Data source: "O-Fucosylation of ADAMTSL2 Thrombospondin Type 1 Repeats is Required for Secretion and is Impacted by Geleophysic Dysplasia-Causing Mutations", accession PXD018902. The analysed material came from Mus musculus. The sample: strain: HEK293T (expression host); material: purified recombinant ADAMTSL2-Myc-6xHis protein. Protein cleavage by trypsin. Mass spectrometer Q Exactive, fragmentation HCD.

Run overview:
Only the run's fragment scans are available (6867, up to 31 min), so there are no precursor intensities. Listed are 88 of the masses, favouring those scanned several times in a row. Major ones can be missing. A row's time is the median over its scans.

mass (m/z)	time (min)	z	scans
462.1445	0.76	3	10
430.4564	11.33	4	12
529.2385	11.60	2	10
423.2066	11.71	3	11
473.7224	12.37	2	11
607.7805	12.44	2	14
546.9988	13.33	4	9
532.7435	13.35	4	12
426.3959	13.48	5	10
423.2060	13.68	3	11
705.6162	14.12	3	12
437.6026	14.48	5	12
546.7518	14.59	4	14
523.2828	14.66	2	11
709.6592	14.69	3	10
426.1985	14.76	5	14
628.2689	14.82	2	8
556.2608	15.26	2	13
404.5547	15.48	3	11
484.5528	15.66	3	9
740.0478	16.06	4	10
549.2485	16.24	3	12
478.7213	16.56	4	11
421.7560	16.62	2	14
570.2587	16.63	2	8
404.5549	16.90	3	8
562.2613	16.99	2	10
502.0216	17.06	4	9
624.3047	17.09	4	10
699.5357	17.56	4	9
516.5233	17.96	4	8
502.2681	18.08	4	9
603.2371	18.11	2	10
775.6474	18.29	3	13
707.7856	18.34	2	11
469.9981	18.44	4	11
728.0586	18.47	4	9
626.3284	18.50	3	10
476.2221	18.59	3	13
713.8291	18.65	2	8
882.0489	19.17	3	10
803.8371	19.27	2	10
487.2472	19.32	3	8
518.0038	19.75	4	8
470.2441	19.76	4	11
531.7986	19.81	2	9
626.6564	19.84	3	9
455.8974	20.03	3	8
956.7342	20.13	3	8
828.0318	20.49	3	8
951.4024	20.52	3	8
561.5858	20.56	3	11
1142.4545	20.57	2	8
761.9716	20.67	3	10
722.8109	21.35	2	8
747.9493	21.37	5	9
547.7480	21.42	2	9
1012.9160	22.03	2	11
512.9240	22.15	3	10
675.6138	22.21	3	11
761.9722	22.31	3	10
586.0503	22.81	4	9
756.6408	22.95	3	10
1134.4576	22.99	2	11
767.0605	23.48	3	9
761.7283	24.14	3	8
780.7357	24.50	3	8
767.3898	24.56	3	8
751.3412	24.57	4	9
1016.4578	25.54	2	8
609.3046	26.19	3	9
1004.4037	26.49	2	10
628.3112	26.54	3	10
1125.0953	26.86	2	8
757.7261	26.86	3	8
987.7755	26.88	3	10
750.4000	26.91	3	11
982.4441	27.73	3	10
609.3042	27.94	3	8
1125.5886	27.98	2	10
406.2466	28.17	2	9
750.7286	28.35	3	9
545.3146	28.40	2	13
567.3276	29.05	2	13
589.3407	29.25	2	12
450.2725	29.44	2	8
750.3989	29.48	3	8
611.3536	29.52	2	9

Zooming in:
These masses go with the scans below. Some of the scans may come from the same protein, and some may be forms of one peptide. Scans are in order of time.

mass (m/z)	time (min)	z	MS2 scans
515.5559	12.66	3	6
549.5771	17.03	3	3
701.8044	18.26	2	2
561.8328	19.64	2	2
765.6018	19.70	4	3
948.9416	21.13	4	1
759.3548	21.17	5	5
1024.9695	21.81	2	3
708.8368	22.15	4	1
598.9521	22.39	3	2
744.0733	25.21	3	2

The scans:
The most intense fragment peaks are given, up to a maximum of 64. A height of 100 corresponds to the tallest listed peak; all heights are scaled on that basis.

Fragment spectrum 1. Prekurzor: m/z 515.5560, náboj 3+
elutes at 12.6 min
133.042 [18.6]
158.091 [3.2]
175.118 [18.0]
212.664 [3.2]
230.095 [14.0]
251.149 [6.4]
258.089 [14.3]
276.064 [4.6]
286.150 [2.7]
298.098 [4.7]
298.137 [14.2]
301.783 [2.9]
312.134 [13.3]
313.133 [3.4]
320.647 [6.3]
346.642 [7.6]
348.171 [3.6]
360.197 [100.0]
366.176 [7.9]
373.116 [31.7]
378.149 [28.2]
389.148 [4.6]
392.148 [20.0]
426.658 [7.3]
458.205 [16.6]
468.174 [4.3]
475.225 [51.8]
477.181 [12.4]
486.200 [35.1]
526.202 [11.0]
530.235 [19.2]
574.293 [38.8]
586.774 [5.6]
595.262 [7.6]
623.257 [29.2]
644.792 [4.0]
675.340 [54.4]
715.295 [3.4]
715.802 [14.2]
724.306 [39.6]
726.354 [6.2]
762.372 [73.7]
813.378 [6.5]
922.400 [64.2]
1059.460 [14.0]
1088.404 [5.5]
Identified fragments:
360.197	y_3
762.372	y_7
922.400	y_8
675.340	y_6
475.225	y_4
724.306	y_12 2+
574.293	y_5
486.200	b_4
373.116	b_3
623.257	b_5
392.148	b_6 2+
530.235	y_9 2+
133.042	immonium C(cam)
175.118	y_1
458.205	a_4
258.089	b_2
1059.460	y_9
230.095	a_2
312.134	b_5 2+
477.181	b_8-H2O 2+
526.202	internal-C[Carbamidomethyl]DLH
366.176	internal-DLH
595.262	a_5
426.658	b_7-H2O 2+
251.149	internal-LH
586.774	y_10 2+
298.098	internal-HC[Carbamidomethyl]
276.064	internal-C[Carbamidomethyl]D
389.148	internal-C[Carbamidomethyl]DL
715.295	y_12-H2O 2+
158.091	y_1-NH3
286.150	y_2-NH3
Sequence: PC[Carbamidomethyl]DLHC[Carbamidomethyl]STVDGQR (0.99)

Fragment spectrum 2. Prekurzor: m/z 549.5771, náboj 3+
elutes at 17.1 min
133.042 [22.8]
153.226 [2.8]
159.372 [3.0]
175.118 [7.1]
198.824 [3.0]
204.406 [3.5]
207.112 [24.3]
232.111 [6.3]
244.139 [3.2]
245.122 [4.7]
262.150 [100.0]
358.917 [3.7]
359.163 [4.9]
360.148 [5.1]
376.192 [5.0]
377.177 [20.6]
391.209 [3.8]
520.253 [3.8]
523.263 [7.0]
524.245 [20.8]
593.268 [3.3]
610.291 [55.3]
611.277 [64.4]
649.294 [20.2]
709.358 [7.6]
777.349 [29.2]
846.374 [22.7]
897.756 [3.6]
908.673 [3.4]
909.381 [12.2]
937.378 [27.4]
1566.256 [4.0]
Identified fragments:
262.150	y_2
611.277	y_5
777.349	b_6
937.378	b_7
207.112	a_2
133.042	immonium C(cam)
524.245	y_4
377.177	y_3
649.294	b_5
909.381	a_7
175.118	y_1
360.148	y_3-NH3
359.163	y_3-H2O
245.122	y_2-NH3
520.253	b_4
391.209	b_3
593.268	y_5-H2O
244.139	y_2-H2O
Sequence: SFREEQC[Carbamidomethyl]VSFN[Deamidated]SR (0.99)

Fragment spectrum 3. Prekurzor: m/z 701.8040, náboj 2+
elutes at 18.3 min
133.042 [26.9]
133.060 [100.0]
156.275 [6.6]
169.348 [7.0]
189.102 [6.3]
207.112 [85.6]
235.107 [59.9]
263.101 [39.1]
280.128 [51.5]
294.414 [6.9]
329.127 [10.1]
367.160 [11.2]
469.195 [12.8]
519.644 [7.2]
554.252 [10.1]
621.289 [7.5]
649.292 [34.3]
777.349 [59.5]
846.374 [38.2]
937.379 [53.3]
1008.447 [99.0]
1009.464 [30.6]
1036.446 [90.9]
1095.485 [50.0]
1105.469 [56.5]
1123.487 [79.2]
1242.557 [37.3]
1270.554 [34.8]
Against scan 2, this peptide measures about 244.12 Da lighter. Shared peaks include scan 2's b_5, b_6 and b_7. Shifted by that mass: that scan's y_3 to 133.060 (y_1 here), y_4 to 280.128 (y_2 here), y_5 to 367.160 (y_3 here).
Identified fragments:
133.060	y_1
1008.447	a_8
1036.446	b_8
207.112	a_2
1123.487	b_9
235.107	b_2
777.349	b_6
1105.469	b_9-H2O
937.379	b_7
280.128	y_2
1095.485	a_9
263.101	y_2-NH3
1242.557	a_10
1270.554	b_10
649.292	b_5
133.042	immonium C(cam)
469.195	b_7 2+
367.160	y_3
Sequence: SFREEQC[Carbamidomethyl]VSFN (0.99)

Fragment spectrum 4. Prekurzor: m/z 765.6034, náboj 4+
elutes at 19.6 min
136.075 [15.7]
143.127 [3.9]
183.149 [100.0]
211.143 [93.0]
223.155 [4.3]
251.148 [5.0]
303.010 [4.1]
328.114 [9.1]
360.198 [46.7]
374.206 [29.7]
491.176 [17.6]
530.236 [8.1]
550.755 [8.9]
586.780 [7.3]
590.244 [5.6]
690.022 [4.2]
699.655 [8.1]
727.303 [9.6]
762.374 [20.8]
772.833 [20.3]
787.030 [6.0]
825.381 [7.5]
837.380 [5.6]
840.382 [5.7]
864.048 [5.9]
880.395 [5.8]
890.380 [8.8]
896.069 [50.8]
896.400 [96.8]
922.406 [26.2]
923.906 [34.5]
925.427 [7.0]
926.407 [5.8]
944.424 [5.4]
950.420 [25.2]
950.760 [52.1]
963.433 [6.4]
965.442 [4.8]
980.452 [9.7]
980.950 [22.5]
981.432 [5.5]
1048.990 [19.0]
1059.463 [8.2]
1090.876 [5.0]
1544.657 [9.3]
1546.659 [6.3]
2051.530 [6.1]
Compared with scan 1, the neutral mass is about 1514.74 Da heavier. The peaks in common include that scan's y_3, y_7, y_8, y_9, y_9 2+ and y_10 2+.
Identified fragments:
183.149	a_2
896.400	y_23 3+ isotope
211.143	b_2
950.760	y_24 3+ isotope
896.069	y_23 3+
360.198	y_3
923.906	y_16 2+
374.206	b_3
922.406	y_8
950.420	y_24 3+
980.950	y_17 2+ isotope
762.374	y_7
772.833	y_13 2+
1048.990	y_18 2+
491.176	internal-YPDD
136.075	immonium Y
980.452	y_17 2+
727.303	internal-PDDYVH
1544.657	y_13
328.114	internal-PDD
550.755	b_9 2+
1059.463	y_9
530.236	y_9 2+
699.655	y_18 3+
825.381	y_21 3+
586.780	y_10 2+
963.433	b_8
787.030	y_20 3+
880.395	y_15 2+
590.244	internal-PDDYV
944.424	b_16 2+
251.148	internal-HI
223.155	internal-HI-CO
Sequence: PLYPDDYVHISSKPC[Carbamidomethyl]DLHC[Carbamidomethyl]STVDGQR (0.99)

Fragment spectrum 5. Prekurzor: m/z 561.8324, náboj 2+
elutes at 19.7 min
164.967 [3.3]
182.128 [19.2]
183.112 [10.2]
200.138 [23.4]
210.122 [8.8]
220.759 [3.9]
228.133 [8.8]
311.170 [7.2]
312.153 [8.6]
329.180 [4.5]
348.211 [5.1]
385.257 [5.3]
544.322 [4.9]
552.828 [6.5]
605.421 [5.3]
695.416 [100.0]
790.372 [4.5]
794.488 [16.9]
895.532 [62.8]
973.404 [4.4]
Identified fragments:
895.532	y_8
200.138	a_2
794.488	y_7
210.122	b_2-H2O
228.133	b_2
312.153	b_3-NH3
311.170	b_3-H2O
552.828	parent-H2O 2+
329.180	b_3
Sequence: LNTGILNKHL (0.55)

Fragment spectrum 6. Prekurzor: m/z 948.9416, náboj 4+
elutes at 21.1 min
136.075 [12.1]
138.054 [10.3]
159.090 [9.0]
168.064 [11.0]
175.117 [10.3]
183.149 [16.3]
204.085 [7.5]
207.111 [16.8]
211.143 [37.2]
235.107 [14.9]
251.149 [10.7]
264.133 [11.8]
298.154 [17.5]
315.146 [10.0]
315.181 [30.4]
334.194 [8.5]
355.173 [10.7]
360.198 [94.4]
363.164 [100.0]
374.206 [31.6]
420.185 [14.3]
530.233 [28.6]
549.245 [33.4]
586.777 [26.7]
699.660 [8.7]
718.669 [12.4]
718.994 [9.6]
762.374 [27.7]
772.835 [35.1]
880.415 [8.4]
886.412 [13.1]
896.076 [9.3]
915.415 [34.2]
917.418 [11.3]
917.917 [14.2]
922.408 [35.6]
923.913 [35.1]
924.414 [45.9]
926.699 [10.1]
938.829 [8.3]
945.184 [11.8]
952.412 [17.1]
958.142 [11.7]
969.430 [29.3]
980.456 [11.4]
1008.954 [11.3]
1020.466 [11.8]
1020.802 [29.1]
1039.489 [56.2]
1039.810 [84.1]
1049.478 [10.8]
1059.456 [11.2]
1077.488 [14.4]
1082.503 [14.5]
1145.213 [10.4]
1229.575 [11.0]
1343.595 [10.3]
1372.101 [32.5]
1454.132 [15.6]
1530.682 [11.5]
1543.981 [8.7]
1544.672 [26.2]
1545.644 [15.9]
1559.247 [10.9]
Compared with scan 4, this peptide measures about 733.35 Da heavier. Shared peaks include that scan's y_8, y_9, y_9 2+, y_10 2+, y_13, y_13 2+, y_16 2+ and y_17 2+. Shifted by that mass, divided by the ion's charge: scan 4's b_9 2+ to 917.418 (b_14 2+ here).
Identified fragments:
363.164	b_3
360.198	y_3
1039.489	y_26 3+
924.414	y_16 2+ isotope
211.143	internal-PL
922.408	y_8
772.835	y_13 2+
923.913	y_16 2+
915.415	y_16-NH3 2+
549.245	b_4
1372.101	y_23 2+
374.206	internal-PLY
315.181	internal-WK
969.430	y_24 3+
530.233	y_9 2+
762.374	y_7
586.777	y_10 2+
1544.672	y_13
207.111	a_2
183.149	internal-PL-CO
235.107	b_2
1077.488	y_18 2+
917.917	b_14 2+ isotope
718.669	y_18 3+
136.075	immonium Y
980.456	y_17 2+
917.418	b_14 2+
1059.456	y_9
251.149	internal-LH
1145.213	b_28 3+
175.117	y_1
315.146	internal-QW
159.090	immonium W
Sequence: AYQWKPLYPDDYVH[Carbamidomethyl]ISSKPC[Carbamidomethyl]DLHC[Carbamidomethyl]STVDGQR (0.55); alternatively AYQWK[Carbamidomethyl]PLYPDDYVHISSKPC[Carbamidomethyl]DLHC[Carbamidomethyl]STVDGQR (0.10)
The peaks do not settle the modification site.

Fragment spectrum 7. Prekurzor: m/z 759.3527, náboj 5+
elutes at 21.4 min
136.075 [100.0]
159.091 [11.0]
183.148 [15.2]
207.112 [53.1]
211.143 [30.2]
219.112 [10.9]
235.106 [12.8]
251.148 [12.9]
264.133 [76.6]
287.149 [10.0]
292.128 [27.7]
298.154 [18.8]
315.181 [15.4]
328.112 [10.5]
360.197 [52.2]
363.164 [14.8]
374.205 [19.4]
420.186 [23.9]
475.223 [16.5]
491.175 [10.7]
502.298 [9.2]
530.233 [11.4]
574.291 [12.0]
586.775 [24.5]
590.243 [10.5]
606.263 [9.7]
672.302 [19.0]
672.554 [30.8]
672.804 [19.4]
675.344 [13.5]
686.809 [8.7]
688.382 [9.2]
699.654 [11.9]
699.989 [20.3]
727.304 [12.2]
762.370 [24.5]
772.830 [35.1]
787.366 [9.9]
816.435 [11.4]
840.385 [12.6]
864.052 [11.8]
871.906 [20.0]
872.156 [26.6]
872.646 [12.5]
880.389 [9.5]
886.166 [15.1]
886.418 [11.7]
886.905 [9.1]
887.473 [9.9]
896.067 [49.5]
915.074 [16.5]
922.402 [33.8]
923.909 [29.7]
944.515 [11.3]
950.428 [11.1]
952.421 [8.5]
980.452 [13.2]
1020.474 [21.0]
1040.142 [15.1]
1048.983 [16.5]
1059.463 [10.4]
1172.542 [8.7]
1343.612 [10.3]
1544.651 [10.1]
Compared with scan 4, the neutral mass is about 733.34 Da heavier. The peaks in common include scan 4's y_13 2+, y_15 2+, y_16 2+, y_17 2+, y_18 2+, y_18 3+, y_23 3+ and y_24 3+.
Identified fragments:
136.075	immonium Y
264.133	a_2
360.197	y_3
896.067	y_23 3+
772.830	y_13 2+
922.402	y_8
211.143	internal-PL
923.909	y_16 2+
292.128	b_2
762.370	y_7
586.775	y_10 2+
420.186	b_3
1020.474	y_26 3+
699.989	y_18 3+ isotope
374.205	internal-PLY
475.223	y_4
1048.983	y_18 2+
315.181	internal-WK
183.148	internal-PL-CO
1040.142	b_25 3+
675.344	y_6
980.452	y_17 2+
251.148	internal-HI
840.385	b_13-NH3 2+
727.304	internal-PDDYVH
574.291	y_5
699.654	y_18 3+
530.233	y_9 2+
950.428	y_24 3+
159.091	immonium W
491.175	internal-YPDD
590.243	internal-PDDYV
328.112	internal-PDD
1059.463	y_9
1544.651	y_13
606.263	b_4
880.389	y_15 2+
502.298	internal-KPLY
1172.542	y_10
Sequence: [Carbamidomethyl]-AYQWKPLYPDDYVHISSKPC[Carbamidomethyl]DLHC[Carbamidomethyl]STVDGQR (0.65)

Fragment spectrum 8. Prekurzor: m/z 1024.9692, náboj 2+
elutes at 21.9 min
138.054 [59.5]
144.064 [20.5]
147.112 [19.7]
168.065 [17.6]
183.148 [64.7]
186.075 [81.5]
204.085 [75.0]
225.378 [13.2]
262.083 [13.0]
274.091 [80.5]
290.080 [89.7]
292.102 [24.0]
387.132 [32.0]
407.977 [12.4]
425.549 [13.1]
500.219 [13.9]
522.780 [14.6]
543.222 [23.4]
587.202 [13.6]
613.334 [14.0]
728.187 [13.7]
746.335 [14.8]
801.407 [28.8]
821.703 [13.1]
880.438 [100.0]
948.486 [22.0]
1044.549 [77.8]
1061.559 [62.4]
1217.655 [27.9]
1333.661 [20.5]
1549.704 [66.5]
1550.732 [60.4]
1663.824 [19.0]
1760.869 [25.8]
Identified fragments:
880.438	y_16 2+
290.080	b_2
1044.549	y_9-NH3
1549.704	y_14
1061.559	y_9
387.132	b_3
801.407	y_7
1217.655	y_11
543.222	internal-PIGC[Carbamidomethyl]D
948.486	y_8
147.112	y_1
613.334	y_5
500.219	b_4
262.083	a_2
Sequence: C[Carbamidomethyl]EPIGC[Carbamidomethyl]DGVLFSTHTLDK (0.99)

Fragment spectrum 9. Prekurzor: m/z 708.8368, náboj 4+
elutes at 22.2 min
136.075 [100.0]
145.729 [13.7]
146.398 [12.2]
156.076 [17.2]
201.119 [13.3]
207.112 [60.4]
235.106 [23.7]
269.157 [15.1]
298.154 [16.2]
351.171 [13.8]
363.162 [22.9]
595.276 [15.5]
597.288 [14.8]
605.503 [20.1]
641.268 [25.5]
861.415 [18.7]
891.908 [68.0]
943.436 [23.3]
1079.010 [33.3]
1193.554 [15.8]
Identified fragments:
136.075	immonium Y
891.908	y_15 2+
207.112	a_2
641.268	y_5
235.106	b_2
943.436	y_8
363.162	b_3
156.076	y_1
1193.554	y_10
269.157	y_2
597.288	y_10 2+
Sequence: AYQWKPLYPDDYVHISSKPC[Carbamidomethyl]DLH (0.90)

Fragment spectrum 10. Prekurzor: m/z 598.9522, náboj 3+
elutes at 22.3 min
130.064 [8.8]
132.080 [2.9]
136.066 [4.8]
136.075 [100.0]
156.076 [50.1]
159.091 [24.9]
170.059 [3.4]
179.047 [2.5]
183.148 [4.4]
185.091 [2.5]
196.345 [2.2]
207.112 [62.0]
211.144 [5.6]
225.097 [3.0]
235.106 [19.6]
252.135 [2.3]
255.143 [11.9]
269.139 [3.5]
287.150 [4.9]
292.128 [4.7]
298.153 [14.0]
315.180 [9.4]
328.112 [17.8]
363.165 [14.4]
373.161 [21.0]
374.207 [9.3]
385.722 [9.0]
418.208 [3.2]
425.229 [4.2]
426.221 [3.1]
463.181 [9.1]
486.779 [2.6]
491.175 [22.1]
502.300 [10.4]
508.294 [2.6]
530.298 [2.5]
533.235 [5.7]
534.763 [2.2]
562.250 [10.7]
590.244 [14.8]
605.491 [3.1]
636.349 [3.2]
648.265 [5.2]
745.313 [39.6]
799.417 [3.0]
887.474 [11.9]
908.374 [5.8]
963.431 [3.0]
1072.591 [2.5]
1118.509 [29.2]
Compared with scan 9, this peptide measures about 1037.48 Da lighter. Shared peaks include that scan's b_2, b_3 and y_1. Shifted by that mass, divided by the ion's charge: scan 9's y_15 2+ to 373.161 (y_6 2+ here).
Identified fragments:
136.075	immonium Y
207.112	a_2
156.076	y_1
745.313	y_6
1118.509	y_9
159.091	immonium W
491.175	internal-YPDD
373.161	y_6 2+
235.106	b_2
328.112	internal-PDD
590.244	internal-PDDYV
363.165	b_3
887.474	b_7
255.143	y_2
502.300	internal-KPLY
315.180	internal-WK
374.207	internal-PLY
908.374	y_7
533.235	y_4
211.144	internal-PL
648.265	y_5
292.128	internal-YQ
183.148	internal-PL-CO
418.208	y_3
Sequence: AYQWKPLYPDDYVH (0.99)

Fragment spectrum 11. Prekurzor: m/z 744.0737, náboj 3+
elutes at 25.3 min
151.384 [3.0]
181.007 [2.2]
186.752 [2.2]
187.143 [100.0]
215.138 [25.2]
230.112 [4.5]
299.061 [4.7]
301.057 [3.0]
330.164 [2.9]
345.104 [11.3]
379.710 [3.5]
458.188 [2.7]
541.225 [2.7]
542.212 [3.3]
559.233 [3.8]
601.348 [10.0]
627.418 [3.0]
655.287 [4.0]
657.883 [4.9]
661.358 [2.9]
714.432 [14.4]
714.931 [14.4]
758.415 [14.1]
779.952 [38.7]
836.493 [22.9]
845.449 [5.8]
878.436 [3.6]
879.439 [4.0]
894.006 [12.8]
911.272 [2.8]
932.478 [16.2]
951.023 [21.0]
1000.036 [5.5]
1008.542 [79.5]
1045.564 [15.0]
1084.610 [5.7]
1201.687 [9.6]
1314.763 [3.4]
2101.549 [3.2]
Identified fragments:
187.143	a_2
1008.542	y_18 2+
779.952	y_14 2+
215.138	b_2
836.493	y_15 2+
951.023	y_17 2+
714.931	y_13 2+ isotope
714.432	y_13 2+
894.006	y_16 2+
345.104	internal-DND
601.348	y_11 2+
1201.687	y_11
1000.036	y_18-NH3 2+
657.883	y_12 2+
655.287	b_6-NH3
559.233	b_5
1314.763	y_12
542.212	b_5-NH3
330.164	b_3
541.225	b_5-H2O
458.188	internal-LDND
Sequence: TLDNDIMLIKLSSP[Oxidation]VTLNAR (0.90)

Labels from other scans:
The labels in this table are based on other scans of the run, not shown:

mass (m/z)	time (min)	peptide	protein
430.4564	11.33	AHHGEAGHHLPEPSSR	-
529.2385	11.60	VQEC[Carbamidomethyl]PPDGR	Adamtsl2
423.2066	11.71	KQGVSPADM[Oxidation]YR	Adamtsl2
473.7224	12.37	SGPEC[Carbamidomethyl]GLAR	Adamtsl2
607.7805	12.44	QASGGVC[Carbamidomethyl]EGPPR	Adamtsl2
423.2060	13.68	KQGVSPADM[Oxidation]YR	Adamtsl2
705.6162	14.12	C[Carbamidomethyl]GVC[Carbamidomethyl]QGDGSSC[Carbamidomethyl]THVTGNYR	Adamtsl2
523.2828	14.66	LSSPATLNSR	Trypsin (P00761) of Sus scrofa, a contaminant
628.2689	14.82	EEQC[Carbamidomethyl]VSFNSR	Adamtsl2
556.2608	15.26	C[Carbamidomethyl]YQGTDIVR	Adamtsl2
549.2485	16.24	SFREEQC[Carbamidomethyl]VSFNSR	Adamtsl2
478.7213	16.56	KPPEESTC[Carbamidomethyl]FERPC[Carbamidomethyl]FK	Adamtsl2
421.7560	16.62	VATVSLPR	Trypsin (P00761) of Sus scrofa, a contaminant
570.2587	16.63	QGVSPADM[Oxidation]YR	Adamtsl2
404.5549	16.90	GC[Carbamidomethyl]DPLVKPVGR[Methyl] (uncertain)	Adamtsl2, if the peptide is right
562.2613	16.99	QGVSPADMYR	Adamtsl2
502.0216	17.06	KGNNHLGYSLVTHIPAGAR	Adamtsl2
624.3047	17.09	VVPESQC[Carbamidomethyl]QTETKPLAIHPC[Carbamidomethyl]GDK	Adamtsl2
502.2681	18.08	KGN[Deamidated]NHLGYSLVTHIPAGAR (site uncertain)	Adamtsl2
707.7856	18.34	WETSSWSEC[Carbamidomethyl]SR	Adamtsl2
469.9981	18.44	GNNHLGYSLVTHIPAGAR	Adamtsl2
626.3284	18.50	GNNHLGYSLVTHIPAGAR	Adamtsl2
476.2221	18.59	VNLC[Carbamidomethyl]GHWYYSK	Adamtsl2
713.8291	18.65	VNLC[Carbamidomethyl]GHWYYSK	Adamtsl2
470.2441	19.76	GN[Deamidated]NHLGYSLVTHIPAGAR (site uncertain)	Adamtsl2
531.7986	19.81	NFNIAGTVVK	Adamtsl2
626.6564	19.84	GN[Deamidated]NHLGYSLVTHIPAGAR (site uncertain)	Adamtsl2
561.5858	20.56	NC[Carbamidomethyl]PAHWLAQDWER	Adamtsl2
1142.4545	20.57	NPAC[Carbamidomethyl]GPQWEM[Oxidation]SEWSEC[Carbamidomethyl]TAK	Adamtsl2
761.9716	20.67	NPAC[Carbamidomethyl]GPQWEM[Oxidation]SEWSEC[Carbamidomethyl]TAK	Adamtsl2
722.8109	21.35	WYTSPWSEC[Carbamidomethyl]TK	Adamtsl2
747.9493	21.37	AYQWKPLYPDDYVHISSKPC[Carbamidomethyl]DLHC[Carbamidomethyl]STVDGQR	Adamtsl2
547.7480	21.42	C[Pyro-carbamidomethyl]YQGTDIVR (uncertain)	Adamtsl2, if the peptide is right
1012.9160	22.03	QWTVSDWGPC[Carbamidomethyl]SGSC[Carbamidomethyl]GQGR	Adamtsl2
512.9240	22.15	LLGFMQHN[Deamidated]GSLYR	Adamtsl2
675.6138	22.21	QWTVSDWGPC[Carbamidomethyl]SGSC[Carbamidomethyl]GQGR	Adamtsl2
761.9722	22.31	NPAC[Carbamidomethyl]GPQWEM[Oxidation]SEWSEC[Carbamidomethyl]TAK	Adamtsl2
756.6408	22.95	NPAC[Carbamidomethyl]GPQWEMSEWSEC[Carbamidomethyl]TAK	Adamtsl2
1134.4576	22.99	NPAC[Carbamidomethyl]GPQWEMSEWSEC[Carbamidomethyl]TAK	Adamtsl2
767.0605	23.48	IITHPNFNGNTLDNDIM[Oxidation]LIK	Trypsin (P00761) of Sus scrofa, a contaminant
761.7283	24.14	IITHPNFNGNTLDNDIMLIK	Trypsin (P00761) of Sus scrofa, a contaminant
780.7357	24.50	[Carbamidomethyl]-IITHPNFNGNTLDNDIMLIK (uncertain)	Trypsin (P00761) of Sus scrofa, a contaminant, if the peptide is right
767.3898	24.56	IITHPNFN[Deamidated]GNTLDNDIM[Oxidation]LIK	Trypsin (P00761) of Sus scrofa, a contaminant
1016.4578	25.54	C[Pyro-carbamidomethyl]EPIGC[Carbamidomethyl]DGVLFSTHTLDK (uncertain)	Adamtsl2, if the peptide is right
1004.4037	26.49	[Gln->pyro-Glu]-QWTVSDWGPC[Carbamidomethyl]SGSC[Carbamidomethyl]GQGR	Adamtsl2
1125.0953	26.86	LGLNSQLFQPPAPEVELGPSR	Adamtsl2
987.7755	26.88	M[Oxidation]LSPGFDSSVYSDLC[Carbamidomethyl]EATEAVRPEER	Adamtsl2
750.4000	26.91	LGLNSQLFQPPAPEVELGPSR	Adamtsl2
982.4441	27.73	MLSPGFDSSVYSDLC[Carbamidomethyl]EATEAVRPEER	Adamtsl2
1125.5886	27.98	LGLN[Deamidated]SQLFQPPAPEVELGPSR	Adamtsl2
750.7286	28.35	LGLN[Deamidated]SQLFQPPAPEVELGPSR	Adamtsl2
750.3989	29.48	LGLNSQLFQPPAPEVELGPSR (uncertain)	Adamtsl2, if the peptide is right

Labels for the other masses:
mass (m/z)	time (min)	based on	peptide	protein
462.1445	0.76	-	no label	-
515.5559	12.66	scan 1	PC[Carbamidomethyl]DLHC[Carbamidomethyl]STVDGQR	Adamtsl2
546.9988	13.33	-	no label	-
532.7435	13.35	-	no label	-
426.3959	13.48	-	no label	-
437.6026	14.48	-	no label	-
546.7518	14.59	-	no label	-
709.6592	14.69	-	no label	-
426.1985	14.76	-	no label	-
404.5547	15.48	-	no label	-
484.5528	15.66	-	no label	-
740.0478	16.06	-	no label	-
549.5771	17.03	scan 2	SFREEQC[Carbamidomethyl]VSFN[Deamidated]SR	Adamtsl2
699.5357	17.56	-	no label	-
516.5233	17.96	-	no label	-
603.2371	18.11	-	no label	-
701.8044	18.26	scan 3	SFREEQC[Carbamidomethyl]VSFN	Adamtsl2
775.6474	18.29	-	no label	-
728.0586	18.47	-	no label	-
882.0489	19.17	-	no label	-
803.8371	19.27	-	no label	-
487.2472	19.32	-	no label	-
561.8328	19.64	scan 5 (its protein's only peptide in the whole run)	LNTGILNKHL (uncertain)	Top1, if the peptide is right (rests on one peptide)
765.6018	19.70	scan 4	PLYPDDYVHISSKPC[Carbamidomethyl]DLHC[Carbamidomethyl]STVDGQR	Adamtsl2
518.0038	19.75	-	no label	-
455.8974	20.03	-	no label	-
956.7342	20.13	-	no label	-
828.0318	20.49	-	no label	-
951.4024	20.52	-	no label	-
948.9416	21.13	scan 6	AYQWKPLYPDDYVH[Carbamidomethyl]ISSKPC[Carbamidomethyl]DLHC[Carbamidomethyl]STVDGQR (uncertain)	Adamtsl2, if the peptide is right
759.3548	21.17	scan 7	[Carbamidomethyl]-AYQWKPLYPDDYVHISSKPC[Carbamidomethyl]DLHC[Carbamidomethyl]STVDGQR (uncertain)	Adamtsl2, if the peptide is right
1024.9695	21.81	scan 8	C[Carbamidomethyl]EPIGC[Carbamidomethyl]DGVLFSTHTLDK	Adamtsl2
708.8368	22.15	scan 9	AYQWKPLYPDDYVHISSKPC[Carbamidomethyl]DLH	Adamtsl2
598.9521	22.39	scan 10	AYQWKPLYPDDYVH	Adamtsl2
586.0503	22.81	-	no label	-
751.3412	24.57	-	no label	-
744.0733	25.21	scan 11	TLDNDIMLIKLSSP[Oxidation]VTLNAR	Try10
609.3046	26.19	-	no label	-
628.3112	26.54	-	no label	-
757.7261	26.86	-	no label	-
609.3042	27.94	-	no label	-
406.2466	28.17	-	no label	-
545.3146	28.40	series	probably a PEG-type polymer or detergent, one of a series with steps of C2H4O	-
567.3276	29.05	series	probably a PEG-type polymer or detergent, one of a series with steps of C2H4O	-
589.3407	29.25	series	probably a PEG-type polymer or detergent, one of a series with steps of C2H4O	-
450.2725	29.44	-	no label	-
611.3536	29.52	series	probably a PEG-type polymer or detergent, one of a series with steps of C2H4O	-

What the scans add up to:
- Scans 1, 2, 3, 4, 8, 9 and 10: 7 peptides of ADAMTS-like protein 2 (Adamtsl2, Q7TSK7). These scans cover residues 111-123, 129-159 and 185-202 of its 957 residues. Scans 6 and 7 may belong here too.